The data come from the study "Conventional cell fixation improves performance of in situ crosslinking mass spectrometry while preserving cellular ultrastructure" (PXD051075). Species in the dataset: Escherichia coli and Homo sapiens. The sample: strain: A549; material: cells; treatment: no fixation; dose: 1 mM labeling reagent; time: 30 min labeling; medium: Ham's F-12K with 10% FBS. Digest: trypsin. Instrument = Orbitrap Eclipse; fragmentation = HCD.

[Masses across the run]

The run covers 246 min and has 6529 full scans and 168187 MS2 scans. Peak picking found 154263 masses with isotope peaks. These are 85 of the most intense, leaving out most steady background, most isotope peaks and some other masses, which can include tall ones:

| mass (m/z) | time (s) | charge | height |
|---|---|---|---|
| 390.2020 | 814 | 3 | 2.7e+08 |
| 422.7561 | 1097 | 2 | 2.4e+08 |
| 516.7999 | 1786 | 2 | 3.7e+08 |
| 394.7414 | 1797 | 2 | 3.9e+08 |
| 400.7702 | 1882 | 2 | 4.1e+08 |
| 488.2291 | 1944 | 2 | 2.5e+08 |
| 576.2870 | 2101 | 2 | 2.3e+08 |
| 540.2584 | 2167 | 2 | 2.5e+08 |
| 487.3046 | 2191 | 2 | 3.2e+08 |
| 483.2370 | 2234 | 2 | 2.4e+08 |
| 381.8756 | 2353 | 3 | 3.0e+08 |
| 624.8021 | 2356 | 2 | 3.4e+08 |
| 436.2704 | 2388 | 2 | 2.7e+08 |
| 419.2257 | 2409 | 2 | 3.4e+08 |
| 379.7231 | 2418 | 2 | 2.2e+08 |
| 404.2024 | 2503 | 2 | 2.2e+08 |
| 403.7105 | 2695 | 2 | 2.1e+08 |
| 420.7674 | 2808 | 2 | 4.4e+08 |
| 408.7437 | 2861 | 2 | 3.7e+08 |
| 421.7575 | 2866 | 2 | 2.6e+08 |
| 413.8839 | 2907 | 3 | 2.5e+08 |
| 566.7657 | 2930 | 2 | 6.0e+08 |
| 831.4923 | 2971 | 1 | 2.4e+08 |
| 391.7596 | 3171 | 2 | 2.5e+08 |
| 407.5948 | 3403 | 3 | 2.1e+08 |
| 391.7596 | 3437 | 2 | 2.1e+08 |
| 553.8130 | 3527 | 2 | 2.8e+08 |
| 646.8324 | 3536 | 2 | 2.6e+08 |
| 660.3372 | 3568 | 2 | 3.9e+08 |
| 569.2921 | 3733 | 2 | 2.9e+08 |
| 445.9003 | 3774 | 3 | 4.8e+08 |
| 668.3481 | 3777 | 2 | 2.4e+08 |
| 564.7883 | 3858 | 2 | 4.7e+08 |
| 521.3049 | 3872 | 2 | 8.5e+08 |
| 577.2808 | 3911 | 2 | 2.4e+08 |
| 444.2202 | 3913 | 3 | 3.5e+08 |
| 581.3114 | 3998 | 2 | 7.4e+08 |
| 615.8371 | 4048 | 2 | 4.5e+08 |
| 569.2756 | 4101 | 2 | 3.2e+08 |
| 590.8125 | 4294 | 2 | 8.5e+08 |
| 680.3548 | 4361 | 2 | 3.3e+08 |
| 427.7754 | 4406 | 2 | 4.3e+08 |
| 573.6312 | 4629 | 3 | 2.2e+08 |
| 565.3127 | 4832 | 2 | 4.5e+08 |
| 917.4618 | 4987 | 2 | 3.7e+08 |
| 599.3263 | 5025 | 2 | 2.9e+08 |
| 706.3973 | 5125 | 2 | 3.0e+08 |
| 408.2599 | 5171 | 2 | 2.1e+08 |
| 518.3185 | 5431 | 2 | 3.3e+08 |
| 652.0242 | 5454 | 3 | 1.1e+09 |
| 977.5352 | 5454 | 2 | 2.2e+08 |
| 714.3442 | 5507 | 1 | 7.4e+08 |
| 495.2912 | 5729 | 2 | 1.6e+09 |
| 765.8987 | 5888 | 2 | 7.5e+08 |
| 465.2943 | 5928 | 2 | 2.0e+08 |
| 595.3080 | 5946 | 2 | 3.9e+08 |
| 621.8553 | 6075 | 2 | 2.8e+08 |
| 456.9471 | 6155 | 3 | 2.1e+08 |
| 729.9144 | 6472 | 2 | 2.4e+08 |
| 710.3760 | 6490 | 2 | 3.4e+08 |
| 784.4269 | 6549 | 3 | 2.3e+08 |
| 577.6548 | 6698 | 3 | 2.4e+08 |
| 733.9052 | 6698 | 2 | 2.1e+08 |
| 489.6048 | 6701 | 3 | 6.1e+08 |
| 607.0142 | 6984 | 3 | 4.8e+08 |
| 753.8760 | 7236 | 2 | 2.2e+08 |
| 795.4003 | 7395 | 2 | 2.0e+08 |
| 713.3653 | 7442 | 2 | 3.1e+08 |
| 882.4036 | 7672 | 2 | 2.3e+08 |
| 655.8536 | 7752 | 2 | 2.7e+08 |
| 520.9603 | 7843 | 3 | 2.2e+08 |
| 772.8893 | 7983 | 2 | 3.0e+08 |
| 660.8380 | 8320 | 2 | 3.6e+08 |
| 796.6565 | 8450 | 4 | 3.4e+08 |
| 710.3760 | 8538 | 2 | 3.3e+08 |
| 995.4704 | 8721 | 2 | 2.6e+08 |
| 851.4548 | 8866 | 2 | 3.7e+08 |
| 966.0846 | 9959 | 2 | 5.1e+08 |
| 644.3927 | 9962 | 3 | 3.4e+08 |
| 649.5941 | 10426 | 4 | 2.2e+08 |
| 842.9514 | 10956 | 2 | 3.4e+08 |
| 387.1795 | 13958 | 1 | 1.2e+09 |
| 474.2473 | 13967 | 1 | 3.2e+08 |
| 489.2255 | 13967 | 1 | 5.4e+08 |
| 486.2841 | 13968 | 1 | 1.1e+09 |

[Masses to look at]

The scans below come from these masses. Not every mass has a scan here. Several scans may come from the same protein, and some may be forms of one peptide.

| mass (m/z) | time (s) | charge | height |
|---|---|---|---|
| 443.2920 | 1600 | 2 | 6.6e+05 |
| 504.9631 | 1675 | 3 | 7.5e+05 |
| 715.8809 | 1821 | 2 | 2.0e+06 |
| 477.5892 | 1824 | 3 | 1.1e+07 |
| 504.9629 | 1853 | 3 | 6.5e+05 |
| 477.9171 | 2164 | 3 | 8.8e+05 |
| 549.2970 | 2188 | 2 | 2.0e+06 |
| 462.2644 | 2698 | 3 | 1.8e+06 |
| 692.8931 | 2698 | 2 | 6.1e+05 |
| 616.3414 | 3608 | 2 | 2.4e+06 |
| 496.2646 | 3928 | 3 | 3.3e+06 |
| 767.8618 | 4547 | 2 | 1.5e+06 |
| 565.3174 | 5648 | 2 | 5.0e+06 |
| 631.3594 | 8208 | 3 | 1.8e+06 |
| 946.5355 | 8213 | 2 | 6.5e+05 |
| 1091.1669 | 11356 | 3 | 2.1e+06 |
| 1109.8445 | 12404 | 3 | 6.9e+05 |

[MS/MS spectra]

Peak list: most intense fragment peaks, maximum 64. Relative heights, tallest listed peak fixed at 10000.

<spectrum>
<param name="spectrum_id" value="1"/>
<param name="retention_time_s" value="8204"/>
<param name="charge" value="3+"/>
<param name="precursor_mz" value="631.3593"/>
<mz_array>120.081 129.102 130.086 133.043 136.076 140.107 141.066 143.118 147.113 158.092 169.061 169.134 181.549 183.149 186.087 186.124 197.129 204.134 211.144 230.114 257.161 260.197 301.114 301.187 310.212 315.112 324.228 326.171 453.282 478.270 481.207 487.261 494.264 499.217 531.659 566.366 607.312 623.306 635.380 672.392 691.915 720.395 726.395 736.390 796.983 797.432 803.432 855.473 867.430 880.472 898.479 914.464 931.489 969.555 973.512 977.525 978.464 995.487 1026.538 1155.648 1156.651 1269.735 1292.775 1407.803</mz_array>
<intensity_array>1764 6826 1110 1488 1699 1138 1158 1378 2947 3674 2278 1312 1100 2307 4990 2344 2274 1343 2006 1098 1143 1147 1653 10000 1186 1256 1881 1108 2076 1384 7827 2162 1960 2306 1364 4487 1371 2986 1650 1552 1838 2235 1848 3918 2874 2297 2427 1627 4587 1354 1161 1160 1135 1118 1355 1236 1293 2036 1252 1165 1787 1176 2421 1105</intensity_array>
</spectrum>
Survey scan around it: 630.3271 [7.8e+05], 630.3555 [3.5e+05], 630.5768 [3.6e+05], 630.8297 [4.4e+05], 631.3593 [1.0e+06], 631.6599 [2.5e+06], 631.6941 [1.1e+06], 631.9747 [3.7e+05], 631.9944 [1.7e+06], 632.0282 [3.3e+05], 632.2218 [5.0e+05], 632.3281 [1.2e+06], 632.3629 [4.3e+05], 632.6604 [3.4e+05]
Best match: NADPILISLK(+56.03)HGYIPGK
Posterior probability: 40%
Explained peaks: 147.11 y1, 204.13 y2, 301.19 y3, 478.27 y8(2+), 1155.65 y10, 186.09 b2, 301.11 b3, 129.10 y1-H2O, 130.09 y1-NH3, 186.12 y2-H2O, 169.06 b2-NH3, 607.31 b6-NH3, 720.40 b7-NH3, 158.09 a2, 324.23 internal-PIL, 326.17 internal-DPI, 136.08 immonium Y

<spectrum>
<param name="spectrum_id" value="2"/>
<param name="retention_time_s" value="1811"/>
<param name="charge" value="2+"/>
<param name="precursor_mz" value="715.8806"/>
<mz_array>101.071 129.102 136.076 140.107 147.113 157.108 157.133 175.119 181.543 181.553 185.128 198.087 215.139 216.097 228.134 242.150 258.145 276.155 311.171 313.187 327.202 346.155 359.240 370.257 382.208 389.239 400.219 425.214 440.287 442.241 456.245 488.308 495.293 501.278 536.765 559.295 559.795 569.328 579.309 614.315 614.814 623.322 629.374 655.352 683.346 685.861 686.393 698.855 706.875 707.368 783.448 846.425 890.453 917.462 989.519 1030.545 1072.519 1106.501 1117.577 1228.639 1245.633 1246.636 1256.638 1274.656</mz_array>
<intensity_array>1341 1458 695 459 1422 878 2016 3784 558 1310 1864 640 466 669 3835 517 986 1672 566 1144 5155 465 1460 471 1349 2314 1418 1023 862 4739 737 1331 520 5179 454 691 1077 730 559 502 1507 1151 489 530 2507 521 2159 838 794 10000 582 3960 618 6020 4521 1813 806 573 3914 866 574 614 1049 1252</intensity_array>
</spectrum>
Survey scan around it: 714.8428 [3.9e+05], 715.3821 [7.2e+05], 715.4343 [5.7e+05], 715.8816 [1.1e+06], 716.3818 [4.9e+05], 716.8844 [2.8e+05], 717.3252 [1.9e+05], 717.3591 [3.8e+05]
Best match: RGLDVNKC(+57.02)EIAR
Posterior probability: 95%
Explained peaks: 175.12 y1, 359.24 y3, 890.45 y7, 989.52 y8, 1274.66 y11, 442.24 b4, 655.35 b6, 783.45 b7, 1072.52 b9, 536.77 b9(2+), 1256.64 b11, 157.11 y1-H2O, 425.21 b4-NH3, 1228.64 a11, 706.88 precursor-H2O(2+), 707.37 precursor-NH3(2+)
Further peaks fit a co-eluting peptide: ALQSLAC(+57.02)GKPTQR (2+, m/z 715.38): 185.13 b2, 313.19 b3, 400.22 b4, 501.28 y4, 629.37 y5, 686.39 y6, 846.43 y7, 917.46 y8, 1030.55 y9, 1117.58 y10, 1245.63 y11

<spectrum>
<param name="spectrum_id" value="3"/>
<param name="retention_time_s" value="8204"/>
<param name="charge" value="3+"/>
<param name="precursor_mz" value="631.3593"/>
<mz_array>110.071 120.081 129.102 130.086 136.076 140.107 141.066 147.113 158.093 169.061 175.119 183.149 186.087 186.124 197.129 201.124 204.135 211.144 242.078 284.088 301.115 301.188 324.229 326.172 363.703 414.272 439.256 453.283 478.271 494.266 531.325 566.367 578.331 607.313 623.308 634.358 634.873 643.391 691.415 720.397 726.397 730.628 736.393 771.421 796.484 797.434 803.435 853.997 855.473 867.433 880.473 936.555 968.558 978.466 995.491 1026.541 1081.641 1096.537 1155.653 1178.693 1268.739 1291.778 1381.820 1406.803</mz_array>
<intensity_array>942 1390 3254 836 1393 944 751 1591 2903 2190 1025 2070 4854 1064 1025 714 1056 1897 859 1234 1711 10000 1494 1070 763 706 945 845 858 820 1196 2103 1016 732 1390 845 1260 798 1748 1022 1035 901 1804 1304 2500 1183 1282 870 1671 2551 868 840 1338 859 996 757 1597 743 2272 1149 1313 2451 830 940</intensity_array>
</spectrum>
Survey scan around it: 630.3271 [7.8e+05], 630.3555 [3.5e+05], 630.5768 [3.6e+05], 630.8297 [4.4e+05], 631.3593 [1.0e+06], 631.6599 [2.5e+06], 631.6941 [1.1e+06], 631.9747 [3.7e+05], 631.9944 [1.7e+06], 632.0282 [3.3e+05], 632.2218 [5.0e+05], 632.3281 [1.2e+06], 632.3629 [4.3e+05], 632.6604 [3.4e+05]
Best match: NADPILISLK(+56.03)HGYIPGK
Posterior probability: 90%
Explained peaks: 147.11 y1, 204.14 y2, 301.19 y3, 414.27 y4, 634.36 y6, 771.42 y7, 478.27 y8(2+), 1155.65 y10, 578.33 y10(2+), 1268.74 y11, 634.87 y11(2+), 1381.82 y12, 691.42 y12(2+), 796.48 y14(2+), 531.33 y14(3+), 854.00 y15(2+), 186.09 b2, 301.12 b3, 129.10 y1-H2O, 130.09 y1-NH3, 186.12 y2-H2O, 169.06 b2-NH3, 284.09 b3-NH3, 607.31 b6-NH3, 720.40 b7-NH3, 158.09 a2, 183.15 internal-PI-CO, 201.12 internal-IS, 211.14 internal-PI, 324.23 internal-PIL, 326.17 internal-DPI, 439.26 internal-DPIL, 110.07 immonium H, 136.08 immonium Y

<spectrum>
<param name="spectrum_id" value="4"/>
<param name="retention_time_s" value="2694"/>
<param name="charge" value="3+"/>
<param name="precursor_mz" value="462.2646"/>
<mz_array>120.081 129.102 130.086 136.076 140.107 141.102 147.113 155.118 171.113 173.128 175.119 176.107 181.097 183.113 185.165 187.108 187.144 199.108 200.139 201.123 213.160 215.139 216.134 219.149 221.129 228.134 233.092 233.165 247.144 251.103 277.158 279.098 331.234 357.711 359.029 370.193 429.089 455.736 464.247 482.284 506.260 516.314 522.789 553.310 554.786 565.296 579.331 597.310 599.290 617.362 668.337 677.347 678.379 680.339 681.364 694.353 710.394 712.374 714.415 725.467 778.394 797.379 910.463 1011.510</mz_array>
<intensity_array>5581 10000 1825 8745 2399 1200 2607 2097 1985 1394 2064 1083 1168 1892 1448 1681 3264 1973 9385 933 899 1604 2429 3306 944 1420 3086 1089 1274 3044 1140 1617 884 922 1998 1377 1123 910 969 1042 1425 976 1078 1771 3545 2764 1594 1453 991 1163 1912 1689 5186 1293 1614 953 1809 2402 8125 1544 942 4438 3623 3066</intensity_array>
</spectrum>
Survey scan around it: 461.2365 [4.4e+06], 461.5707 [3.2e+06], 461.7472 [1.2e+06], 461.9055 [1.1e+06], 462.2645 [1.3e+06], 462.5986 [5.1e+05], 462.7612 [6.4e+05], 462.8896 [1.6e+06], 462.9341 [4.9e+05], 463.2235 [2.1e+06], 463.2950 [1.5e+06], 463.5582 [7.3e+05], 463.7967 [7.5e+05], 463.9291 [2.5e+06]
Best match: NILDSKPTANK(+56.03)K
Posterior probability: 90%
Explained peaks: 147.11 y1, 331.23 y2, 516.31 y4, 617.36 y5, 714.42 y6, 357.71 y6(2+), 522.79 y9(2+), 579.33 y10(2+), 228.13 b2, 129.10 y1-H2O, 130.09 y1-NH3, 200.14 a2

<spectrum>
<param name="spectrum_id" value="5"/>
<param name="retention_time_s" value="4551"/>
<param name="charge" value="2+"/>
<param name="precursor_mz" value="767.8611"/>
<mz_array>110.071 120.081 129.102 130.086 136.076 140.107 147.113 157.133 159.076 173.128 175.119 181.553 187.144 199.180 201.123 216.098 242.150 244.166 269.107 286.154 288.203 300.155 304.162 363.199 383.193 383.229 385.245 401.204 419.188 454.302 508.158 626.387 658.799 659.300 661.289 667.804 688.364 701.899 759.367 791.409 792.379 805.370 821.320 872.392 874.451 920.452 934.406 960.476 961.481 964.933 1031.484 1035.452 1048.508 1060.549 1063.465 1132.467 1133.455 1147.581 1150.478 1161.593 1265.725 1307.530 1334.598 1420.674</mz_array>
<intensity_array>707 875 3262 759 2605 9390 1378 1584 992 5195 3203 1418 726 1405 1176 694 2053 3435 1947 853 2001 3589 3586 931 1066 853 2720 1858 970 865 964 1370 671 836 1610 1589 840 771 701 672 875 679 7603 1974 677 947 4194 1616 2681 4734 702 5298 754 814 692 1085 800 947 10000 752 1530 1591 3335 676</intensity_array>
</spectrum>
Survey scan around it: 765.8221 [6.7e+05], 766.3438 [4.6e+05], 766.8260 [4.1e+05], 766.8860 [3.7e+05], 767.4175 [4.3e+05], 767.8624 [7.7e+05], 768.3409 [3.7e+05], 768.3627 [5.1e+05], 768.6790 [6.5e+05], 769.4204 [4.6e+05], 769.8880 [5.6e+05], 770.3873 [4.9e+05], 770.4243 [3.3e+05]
Best match: SIK(+56.03)DTIC(+57.02)NQDER
Posterior probability: 90%
Explained peaks: 175.12 y1, 304.16 y2, 419.19 y3, 661.29 y5, 821.32 y6, 934.41 y7, 1035.45 y8, 1150.48 y9, 1334.60 y10, 667.80 y10(2+), 201.12 b2, 385.25 b3, 286.15 y2-H2O, 1132.47 y9-H2O, 1133.46 y9-NH3, 658.80 y10-H2O(2+), 173.13 a2, 300.16 internal-K(+56.03)D, 383.19 internal-K(+56.03)DT-H2O, 401.20 internal-K(+56.03)DT, 659.30 y10-H2O(2+) iso1

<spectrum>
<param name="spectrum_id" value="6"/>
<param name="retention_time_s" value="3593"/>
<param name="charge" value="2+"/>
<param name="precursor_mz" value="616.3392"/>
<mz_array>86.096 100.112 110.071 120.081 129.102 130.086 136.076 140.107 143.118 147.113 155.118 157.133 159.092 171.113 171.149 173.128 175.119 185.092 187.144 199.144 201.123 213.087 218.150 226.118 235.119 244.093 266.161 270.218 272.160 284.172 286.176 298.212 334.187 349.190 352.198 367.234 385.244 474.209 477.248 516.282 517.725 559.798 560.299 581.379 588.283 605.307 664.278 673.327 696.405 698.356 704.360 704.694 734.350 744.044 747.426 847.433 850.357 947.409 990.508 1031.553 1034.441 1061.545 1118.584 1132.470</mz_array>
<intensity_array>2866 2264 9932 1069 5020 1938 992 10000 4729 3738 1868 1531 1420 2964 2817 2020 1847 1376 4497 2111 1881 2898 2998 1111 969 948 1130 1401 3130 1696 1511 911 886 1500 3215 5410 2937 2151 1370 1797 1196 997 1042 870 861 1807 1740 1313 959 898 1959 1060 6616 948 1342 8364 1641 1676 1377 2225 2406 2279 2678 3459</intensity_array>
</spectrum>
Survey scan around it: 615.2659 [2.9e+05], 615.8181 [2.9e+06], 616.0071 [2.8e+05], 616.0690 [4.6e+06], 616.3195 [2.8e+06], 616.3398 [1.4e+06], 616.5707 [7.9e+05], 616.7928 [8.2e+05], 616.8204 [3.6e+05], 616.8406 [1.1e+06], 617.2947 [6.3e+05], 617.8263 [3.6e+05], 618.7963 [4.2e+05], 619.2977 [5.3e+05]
Best match: ISK(+56.03)LEQQMAK
Posterior probability: 90%
Explained peaks: 147.11 y1, 218.15 y2, 349.19 y3, 477.25 y4, 605.31 y5, 734.35 y6, 847.43 y7, 1031.55 y8, 516.28 y8(2+), 1118.58 y9, 559.80 y9(2+), 201.12 b2, 385.24 b3, 129.10 y1-H2O, 130.09 y1-NH3, 588.28 y5-NH3, 367.23 b3-H2O, 173.13 a2, 86.10 immonium L/I, 560.30 y9(2+) iso1

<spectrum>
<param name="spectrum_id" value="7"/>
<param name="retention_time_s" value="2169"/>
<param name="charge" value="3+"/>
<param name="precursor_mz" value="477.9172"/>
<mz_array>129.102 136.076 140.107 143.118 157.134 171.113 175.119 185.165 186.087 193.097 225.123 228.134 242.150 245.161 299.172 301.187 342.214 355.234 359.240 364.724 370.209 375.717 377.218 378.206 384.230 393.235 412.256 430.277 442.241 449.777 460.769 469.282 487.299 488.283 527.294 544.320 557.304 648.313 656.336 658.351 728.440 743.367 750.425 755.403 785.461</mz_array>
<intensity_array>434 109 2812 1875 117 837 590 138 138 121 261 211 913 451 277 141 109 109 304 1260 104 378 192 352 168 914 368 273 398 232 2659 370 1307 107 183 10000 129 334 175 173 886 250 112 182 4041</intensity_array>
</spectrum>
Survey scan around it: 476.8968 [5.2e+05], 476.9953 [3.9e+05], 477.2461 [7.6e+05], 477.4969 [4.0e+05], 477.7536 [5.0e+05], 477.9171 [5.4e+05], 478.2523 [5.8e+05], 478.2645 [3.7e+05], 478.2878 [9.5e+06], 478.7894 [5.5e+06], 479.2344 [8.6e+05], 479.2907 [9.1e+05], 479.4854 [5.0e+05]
Relative to scan 2, this peptide measures about 0.98 Da heavier. The peaks in common include scan 2's b4, y1 and y3. Shifted by that mass: scan 2's b6 to 656.34.
Best match: RGLDVN(+0.98)KC(+57.02)EIAR
Posterior probability: 85%
Explained peaks: 175.12 y1, 359.24 y3, 488.28 y4, 648.31 y5, 442.24 b4, 656.34 b6, 342.21 y3-NH3

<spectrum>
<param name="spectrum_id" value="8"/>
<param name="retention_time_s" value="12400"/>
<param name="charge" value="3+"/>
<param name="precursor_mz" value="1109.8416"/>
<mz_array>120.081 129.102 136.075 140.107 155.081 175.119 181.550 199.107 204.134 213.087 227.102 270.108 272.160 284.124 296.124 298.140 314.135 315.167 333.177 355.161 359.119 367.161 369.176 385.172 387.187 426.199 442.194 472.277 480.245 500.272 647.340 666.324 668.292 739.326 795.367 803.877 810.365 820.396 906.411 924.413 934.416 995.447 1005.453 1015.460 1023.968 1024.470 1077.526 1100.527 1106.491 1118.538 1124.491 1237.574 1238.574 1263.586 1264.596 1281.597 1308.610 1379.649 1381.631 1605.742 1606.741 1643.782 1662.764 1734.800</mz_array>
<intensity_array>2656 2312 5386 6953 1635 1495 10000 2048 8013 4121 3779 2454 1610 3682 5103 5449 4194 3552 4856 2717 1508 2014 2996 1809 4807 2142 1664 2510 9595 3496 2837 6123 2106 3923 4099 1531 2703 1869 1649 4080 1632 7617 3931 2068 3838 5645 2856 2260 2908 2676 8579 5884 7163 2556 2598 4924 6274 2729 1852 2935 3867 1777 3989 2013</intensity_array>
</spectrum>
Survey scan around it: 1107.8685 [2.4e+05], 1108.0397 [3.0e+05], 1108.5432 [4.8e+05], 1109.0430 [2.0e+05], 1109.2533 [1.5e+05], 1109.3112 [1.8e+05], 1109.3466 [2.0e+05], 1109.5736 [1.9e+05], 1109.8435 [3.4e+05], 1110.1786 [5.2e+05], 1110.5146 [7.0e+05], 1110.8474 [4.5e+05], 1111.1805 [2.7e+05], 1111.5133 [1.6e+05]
Best match: K(+56.03)SDLFQDDLYPDTAGPEAALEAEEWFEGK
Posterior probability: 80%
Next best: (+56.03)-KSDLFQDDLYPDTAGPEAALEAEEWFEGK [10%]
The doubt is over which residue is modified.
Explained peaks (best match): 204.13 y2, 333.18 y3, 480.25 y4, 666.32 y5, 795.37 y6, 924.41 y7, 995.45 y8, 1124.49 y9, 1237.57 y10, 1308.61 y11, 1379.65 y12, 1605.74 y14, 1662.76 y15, 1023.97 y19(2+), 272.16 b2, 387.19 b3, 500.27 b4, 647.34 b5, 1005.45 b8, 1118.54 b9, 1281.60 b10, 129.10 y1-H2O, 315.17 y3-H2O, 1015.46 y19-NH3(2+), 369.18 b3-H2O, 1100.53 b9-H2O, 1263.59 b10-H2O, 472.28 a4, 155.08 internal-GP, 199.11 internal-PE-CO, 213.09 internal-PD, 227.10 internal-PE, 284.12 internal-GPE, 296.12 internal-PDT-H2O, 298.14 internal-PEA, 314.14 internal-PDT, 355.16 internal-AGPE, 359.12 internal-QDD, 385.17 internal-PDTA, 442.19 internal-PDTAG, 120.08 immonium F, 136.08 immonium Y, 1024.47 y19(2+) iso1, 1238.57 y10 iso1, 1264.60 b10-H2O iso1, 1606.74 y14 iso1

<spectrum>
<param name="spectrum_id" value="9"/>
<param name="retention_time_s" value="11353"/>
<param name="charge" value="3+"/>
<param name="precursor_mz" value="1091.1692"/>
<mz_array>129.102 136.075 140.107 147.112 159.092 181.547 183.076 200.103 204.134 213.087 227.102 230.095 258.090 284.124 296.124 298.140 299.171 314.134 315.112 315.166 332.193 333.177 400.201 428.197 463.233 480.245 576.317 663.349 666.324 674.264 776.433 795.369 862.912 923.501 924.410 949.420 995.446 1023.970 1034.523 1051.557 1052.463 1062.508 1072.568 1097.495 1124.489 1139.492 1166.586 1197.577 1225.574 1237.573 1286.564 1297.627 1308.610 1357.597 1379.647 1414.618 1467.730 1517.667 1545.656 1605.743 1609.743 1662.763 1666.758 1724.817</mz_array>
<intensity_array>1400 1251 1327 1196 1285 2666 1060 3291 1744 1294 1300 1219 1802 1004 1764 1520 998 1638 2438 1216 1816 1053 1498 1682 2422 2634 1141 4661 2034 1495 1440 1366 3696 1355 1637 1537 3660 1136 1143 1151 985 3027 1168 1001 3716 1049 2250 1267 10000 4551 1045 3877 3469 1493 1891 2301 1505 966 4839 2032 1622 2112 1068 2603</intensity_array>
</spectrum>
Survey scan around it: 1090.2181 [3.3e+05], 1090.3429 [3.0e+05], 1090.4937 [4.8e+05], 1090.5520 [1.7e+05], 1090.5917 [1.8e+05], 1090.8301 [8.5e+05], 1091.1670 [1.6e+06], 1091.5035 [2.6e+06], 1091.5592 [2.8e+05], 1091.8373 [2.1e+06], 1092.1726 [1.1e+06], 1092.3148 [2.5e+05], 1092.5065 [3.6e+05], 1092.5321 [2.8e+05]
Best match: KSDLFQDDLYPDTAGPEAALEAEEWFEGK
Posterior probability: 99%
Explained peaks: 147.11 y1, 204.13 y2, 333.18 y3, 480.25 y4, 666.32 y5, 795.37 y6, 924.41 y7, 995.45 y8, 1124.49 y9, 1237.57 y10, 1308.61 y11, 1379.65 y12, 1605.74 y14, 1662.76 y15, 1023.97 y19(2+), 949.42 b8, 1062.51 b9, 1225.57 b10, 1609.74 b14, 1666.76 b15, 129.10 y1-H2O, 315.17 y3-H2O, 314.13 b3-NH3, 1197.58 a10, 213.09 internal-PD, 227.10 internal-PE, 284.12 internal-GPE, 298.14 internal-PEA, 136.08 immonium Y, 159.09 immonium W
Further peaks fit a co-eluting peptide: AQVC(+57.02)QQAEHSFAGMPC(+57.02)GIMDQFISLMGQK (3+, m/z 1090.50): 200.10 b2, 299.17 b3, 332.19 y3, 463.23 y4, 576.32 y5, 663.35 y6, 776.43 y7, 923.50 y8, 1051.56 y9, 1052.46 b9, 1139.49 b10, 1166.59 y10, 1286.56 b11, 1297.63 y11, 1357.60 b12, 1414.62 b13, 1467.73 y13, 1545.66 b14, 1724.82 y15

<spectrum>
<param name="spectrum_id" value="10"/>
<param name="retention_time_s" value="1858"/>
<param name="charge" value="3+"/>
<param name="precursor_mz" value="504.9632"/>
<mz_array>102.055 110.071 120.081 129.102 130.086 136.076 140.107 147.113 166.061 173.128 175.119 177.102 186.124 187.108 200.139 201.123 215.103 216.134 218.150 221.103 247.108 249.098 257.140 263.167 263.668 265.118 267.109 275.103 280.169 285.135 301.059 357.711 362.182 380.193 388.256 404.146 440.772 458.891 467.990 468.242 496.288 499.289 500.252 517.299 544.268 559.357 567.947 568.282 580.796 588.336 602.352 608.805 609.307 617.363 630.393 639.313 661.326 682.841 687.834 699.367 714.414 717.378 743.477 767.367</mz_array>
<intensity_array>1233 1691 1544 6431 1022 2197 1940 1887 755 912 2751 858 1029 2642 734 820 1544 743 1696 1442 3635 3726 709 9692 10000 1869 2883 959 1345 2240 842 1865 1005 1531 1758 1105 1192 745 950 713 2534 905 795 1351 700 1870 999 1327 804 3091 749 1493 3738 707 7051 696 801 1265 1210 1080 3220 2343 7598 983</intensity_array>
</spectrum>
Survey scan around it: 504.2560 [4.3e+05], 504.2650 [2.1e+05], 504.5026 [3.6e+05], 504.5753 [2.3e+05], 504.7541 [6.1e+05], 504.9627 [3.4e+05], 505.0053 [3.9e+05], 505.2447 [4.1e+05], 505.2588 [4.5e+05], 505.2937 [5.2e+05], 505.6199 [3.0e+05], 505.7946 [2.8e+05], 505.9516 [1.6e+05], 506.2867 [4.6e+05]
Best match: KNILDSKPTANK(+56.03)K
Posterior probability: 35%
Explained peaks: 147.11 y1, 617.36 y5, 714.41 y6, 357.71 y6(2+), 499.29 b9(2+), 129.10 y1-H2O, 130.09 y1-NH3

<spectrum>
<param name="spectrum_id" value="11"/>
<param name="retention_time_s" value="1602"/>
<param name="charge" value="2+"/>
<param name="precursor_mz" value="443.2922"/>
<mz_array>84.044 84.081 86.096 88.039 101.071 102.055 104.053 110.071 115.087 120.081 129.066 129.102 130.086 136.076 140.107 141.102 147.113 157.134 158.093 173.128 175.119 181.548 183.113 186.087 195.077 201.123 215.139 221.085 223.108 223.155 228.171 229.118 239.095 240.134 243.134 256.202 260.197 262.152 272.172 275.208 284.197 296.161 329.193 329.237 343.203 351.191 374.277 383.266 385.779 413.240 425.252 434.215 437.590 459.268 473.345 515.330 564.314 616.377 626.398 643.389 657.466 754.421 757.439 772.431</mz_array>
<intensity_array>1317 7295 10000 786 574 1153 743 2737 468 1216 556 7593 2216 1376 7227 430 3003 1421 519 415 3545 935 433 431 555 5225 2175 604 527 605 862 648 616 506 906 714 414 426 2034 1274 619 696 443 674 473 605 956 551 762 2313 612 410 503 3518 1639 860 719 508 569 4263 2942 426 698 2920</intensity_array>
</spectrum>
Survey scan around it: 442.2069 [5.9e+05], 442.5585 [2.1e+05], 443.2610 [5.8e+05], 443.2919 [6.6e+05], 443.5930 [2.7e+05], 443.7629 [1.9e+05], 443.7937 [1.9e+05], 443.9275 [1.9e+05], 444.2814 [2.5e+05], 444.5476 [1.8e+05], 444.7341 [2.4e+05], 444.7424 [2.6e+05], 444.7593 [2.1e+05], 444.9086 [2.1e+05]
Best match: DLK(+56.03)VVKK
Posterior probability: 90%
Explained peaks: 147.11 y1, 275.21 y2, 374.28 y3, 473.35 y4, 657.47 y5, 329.24 y5(2+), 385.78 y6(2+), 229.12 b2, 413.24 b3, 129.10 y1-H2O, 130.09 y1-NH3, 88.04 a1, 201.12 a2, 383.27 internal-K(+56.03)VV, 84.08 immonium K-NH3, 86.10 immonium L/I

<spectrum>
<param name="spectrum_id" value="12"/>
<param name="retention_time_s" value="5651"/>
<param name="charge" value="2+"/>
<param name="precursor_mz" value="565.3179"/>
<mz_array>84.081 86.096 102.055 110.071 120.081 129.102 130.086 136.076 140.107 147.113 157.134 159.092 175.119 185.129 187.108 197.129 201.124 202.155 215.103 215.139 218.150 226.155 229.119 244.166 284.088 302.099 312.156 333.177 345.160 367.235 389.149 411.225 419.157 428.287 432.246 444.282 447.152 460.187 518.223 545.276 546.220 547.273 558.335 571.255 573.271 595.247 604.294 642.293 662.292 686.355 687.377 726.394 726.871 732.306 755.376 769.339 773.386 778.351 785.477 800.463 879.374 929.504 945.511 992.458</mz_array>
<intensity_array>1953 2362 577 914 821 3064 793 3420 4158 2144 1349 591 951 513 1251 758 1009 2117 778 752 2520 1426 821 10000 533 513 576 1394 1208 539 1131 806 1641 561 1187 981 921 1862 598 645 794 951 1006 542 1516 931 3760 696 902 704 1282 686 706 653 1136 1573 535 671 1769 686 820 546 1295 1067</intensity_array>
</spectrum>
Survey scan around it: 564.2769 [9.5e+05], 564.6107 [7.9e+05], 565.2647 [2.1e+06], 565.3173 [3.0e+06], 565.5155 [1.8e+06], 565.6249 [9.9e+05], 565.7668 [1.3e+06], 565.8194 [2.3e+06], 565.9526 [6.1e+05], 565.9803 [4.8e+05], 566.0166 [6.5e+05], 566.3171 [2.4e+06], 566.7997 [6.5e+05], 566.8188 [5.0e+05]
Best match: K(+56.03)C(+57.02)DLISIPK
Posterior probability: 80%
Next best: (+56.03)-KC(+57.02)DLISIPK [10%]
The doubt is over which residue is modified.
Explained peaks (best match): 147.11 y1, 244.17 y2, 444.28 y4, 785.48 y7, 945.51 y8, 345.16 b2, 460.19 b3, 573.27 b4, 686.36 b5, 773.39 b6, 129.10 y1-H2O, 130.09 y1-NH3, 226.16 y2-H2O, 755.38 b6-H2O, 157.13 a1, 545.28 a4, 389.15 internal-C(+57.02)DL, 84.08 immonium K-NH3, 86.10 immonium L/I

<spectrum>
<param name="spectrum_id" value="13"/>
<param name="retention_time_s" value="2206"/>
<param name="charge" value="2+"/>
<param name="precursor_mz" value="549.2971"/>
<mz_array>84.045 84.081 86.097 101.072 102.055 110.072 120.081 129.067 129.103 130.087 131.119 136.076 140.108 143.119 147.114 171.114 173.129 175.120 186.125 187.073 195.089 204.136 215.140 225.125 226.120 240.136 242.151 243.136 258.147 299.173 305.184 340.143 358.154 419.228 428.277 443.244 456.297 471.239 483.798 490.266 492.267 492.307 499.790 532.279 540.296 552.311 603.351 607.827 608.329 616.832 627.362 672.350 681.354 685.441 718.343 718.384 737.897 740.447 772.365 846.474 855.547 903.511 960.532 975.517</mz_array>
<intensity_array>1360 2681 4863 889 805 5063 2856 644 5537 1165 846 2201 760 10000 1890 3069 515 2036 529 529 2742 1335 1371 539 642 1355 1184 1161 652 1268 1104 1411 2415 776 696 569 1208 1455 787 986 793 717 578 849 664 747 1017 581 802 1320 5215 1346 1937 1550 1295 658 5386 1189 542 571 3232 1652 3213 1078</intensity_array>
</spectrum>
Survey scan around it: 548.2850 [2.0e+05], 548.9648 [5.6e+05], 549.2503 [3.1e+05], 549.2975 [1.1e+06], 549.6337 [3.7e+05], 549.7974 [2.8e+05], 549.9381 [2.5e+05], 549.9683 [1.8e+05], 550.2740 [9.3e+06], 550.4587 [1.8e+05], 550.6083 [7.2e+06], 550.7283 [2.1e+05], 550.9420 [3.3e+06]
Best match: HGYIPGK(+56.03)NR
Posterior probability: 85%
Explained peaks: 175.12 y1, 627.36 y5, 740.45 y6, 903.51 y7, 960.53 y8, 195.09 b2, 358.15 b3, 471.24 b4, 340.14 b3-H2O, 443.24 a4, 540.30 precursor-H2O(2+), 86.10 immonium L/I, 110.07 immonium H, 136.08 immonium Y

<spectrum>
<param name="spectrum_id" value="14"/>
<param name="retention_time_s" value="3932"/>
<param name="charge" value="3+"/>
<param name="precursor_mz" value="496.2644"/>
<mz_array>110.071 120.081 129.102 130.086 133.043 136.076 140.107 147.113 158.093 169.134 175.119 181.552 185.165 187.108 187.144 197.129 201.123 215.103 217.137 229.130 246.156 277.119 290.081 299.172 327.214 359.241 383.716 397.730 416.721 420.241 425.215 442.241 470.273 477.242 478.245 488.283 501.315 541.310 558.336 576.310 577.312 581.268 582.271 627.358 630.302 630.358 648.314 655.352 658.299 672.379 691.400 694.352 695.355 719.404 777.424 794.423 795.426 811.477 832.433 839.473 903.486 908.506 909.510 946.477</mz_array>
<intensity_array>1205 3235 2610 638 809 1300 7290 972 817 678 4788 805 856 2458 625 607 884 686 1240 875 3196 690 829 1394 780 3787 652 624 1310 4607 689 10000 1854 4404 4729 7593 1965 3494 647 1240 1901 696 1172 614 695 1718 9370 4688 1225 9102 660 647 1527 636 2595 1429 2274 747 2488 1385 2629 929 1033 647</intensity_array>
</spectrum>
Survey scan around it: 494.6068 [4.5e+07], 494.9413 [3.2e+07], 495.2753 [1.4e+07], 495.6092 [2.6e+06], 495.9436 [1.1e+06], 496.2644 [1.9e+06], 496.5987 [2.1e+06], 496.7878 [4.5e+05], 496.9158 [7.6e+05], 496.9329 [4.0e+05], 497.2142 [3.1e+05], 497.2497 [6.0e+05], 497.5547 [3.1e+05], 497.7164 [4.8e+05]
Compared with scan 2, this peptide measures about 56.02 Da heavier. Shared peaks include that scan's b4, b6, y1 and y3. Moved by the same mass: that scan's b7 to 839.47, y7 to 946.48.
Best match: RGLDVNK(+56.03)C(+57.02)EIAR
Posterior probability: 90%
Explained peaks: 175.12 y1, 246.16 y2, 359.24 y3, 488.28 y4, 648.31 y5, 832.43 y6, 416.72 y6(2+), 946.48 y7, 327.21 b3, 442.24 b4, 541.31 b5, 655.35 b6, 839.47 b7, 420.24 b7(2+), 158.09 y1-NH3, 229.13 y2-NH3, 470.27 y4-H2O, 630.30 y5-H2O, 425.22 b4-NH3, 627.36 a6, 811.48 a7, 187.11 internal-DV-CO, 215.10 internal-DV, 290.08 internal-C(+57.02)E, 299.17 internal-NK(+56.03), 133.04 immonium C(cam)

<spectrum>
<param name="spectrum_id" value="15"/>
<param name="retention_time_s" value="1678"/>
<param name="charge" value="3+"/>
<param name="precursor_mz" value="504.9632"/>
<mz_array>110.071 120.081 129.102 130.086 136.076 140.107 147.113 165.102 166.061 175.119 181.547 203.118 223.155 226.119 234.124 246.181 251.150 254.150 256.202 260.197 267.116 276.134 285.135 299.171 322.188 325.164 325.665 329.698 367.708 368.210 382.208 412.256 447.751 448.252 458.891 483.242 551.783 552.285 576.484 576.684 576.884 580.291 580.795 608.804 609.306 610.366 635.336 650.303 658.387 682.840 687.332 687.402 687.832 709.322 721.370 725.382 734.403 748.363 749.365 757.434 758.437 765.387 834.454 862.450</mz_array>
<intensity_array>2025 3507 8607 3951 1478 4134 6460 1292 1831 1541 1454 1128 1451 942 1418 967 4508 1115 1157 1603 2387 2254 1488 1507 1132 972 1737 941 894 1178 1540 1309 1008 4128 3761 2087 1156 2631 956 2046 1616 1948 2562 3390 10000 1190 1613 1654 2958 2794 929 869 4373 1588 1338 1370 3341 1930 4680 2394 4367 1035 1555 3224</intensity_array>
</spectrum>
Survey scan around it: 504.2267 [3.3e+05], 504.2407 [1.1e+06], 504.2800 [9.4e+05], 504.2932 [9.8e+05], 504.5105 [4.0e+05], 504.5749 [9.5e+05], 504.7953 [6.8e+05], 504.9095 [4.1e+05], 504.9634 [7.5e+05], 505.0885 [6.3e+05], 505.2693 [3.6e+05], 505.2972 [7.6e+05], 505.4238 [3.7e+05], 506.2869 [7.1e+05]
Best match: K(+56.03)NILDSKPTANKK
Posterior probability: 40%
Explained peaks: 147.11 y1, 658.39 y6, 329.70 y6(2+), 299.17 b2, 412.26 b3, 129.10 y1-H2O, 130.09 y1-NH3

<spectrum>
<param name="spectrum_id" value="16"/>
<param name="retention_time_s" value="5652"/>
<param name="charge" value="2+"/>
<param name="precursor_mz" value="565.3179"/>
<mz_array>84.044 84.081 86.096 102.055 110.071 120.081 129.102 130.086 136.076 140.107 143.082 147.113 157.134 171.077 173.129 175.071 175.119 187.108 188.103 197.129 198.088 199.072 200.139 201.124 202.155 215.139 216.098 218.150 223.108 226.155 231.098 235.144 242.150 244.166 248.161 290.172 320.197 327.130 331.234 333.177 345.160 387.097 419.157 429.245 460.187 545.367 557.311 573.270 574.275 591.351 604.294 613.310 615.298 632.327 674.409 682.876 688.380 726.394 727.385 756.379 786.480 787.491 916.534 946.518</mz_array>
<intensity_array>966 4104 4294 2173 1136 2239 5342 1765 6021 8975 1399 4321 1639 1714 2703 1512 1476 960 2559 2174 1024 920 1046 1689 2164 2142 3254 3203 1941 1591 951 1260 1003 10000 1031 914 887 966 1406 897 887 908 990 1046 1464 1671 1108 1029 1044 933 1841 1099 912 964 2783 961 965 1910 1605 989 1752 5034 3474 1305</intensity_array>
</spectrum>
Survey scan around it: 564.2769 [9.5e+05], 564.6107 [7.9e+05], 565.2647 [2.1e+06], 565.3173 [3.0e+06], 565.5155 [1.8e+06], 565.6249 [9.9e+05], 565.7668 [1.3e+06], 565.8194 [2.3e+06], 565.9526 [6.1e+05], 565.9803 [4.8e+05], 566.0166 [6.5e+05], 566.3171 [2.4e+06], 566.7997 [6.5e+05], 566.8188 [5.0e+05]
Best match: K(+56.03)C(+57.02)DLISIPK
Posterior probability: 90%
Explained peaks: 147.11 y1, 244.17 y2, 345.16 b2, 460.19 b3, 573.27 b4, 129.10 y1-H2O, 130.09 y1-NH3, 226.16 y2-H2O, 157.13 a1, 84.08 immonium K-NH3, 86.10 immonium L/I

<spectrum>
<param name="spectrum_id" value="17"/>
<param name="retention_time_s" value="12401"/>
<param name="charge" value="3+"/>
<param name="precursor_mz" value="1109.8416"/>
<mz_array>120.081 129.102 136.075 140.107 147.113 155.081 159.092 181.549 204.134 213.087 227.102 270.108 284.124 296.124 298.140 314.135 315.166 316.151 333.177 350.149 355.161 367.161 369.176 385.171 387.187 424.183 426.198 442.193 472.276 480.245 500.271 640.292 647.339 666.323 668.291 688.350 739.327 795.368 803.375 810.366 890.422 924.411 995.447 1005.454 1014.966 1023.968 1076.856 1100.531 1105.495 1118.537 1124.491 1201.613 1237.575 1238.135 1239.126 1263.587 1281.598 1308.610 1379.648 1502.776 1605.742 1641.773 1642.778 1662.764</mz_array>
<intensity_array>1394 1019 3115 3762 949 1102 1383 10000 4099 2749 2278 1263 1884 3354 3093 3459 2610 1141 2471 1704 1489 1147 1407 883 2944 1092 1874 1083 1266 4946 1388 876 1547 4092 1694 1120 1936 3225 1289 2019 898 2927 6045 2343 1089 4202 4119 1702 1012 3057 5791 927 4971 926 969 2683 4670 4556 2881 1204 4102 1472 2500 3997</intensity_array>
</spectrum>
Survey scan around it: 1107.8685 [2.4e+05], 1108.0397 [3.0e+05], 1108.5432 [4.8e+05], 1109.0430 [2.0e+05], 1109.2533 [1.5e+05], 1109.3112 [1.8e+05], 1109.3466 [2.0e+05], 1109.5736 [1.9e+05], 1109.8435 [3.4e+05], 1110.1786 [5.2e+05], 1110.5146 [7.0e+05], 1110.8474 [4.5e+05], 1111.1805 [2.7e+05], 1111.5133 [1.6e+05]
Relative to scan 9, the neutral mass is about 56.02 Da heavier. Shared peaks include scan 9's y8, y9, y10, y11, y12, y14, y15 and y19(2+). Moved by the same mass: that scan's b8 to 1005.45, b9 to 1118.54, b10 to 1281.60.
Best match: K(+56.03)SDLFQDDLYPDTAGPEAALEAEEWFEGK
Posterior probability: 75%
Next best: (+56.03)-KSDLFQDDLYPDTAGPEAALEAEEWFEGK [15%]
The doubt is over which residue is modified.
Explained peaks (best match): 147.11 y1, 204.13 y2, 333.18 y3, 480.25 y4, 666.32 y5, 795.37 y6, 924.41 y7, 995.45 y8, 1124.49 y9, 1237.58 y10, 1308.61 y11, 1379.65 y12, 1605.74 y14, 803.38 y14(2+), 1662.76 y15, 1023.97 y19(2+), 1105.50 y20(2+), 387.19 b3, 500.27 b4, 647.34 b5, 890.42 b7, 1005.45 b8, 1118.54 b9, 1281.60 b10, 129.10 y1-H2O, 315.17 y3-H2O, 316.15 y3-NH3, 1014.97 y19-H2O(2+), 369.18 b3-H2O, 1100.53 b9-H2O, 1263.59 b10-H2O, 472.28 a4, 155.08 internal-GP, 213.09 internal-PD, 227.10 internal-PE, 284.12 internal-GPE, 296.12 internal-PDT-H2O, 298.14 internal-PEA, 314.14 internal-PDT, 355.16 internal-AGPE, 385.17 internal-PDTA, 442.19 internal-PDTAG, 120.08 immonium F, 136.08 immonium Y, 159.09 immonium W

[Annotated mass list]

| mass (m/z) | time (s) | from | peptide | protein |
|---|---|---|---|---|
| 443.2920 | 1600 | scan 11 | DLK(+56.03)VVKK | CORO1C |
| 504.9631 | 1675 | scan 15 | K(+56.03)NILDSKPTANKK (only a guess) | CORO1C, if the peptide is right |
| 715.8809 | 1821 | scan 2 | RGLDVNKC(+57.02)EIAR | CORO1C |
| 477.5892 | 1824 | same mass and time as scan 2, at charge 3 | RGLDVNKC(+57.02)EIAR | CORO1C |
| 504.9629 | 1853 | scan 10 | KNILDSKPTANK(+56.03)K (only a guess) | CORO1C, if the peptide is right |
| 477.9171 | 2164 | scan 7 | RGLDVN(+0.98)KC(+57.02)EIAR | CORO1C |
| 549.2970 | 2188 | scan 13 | HGYIPGK(+56.03)NR | CORO1C |
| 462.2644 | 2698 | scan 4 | NILDSKPTANK(+56.03)K | CORO1C |
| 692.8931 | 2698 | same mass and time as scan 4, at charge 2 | NILDSKPTANK(+56.03)K | CORO1C |
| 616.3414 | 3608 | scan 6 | ISK(+56.03)LEQQMAK | CORO1C |
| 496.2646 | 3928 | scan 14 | RGLDVNK(+56.03)C(+57.02)EIAR | CORO1C |
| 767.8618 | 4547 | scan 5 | SIK(+56.03)DTIC(+57.02)NQDER | CORO1C |
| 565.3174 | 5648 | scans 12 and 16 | K(+56.03)C(+57.02)DLISIPK | CORO1C |
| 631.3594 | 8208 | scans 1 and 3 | NADPILISLK(+56.03)HGYIPGK | CORO1C |
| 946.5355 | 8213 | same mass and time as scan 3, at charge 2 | NADPILISLK(+56.03)HGYIPGK | CORO1C |
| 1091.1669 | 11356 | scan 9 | KSDLFQDDLYPDTAGPEAALEAEEWFEGK | CORO1C |
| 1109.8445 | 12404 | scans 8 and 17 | K(+56.03)SDLFQDDLYPDTAGPEAALEAEEWFEGK (site uncertain) | CORO1C |

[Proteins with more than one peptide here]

- Scans 2, 3, 4, 5, 6, 7, 8, 9, 11, 12, 13, 14, 16 and 17: 9 peptides of Coronin-1C (CORO1C, Q9ULV4). These scans cover residues 323-334, 353-427 and 450-471 of its 474 residues. Scans 1, 10 and 15 may belong here too.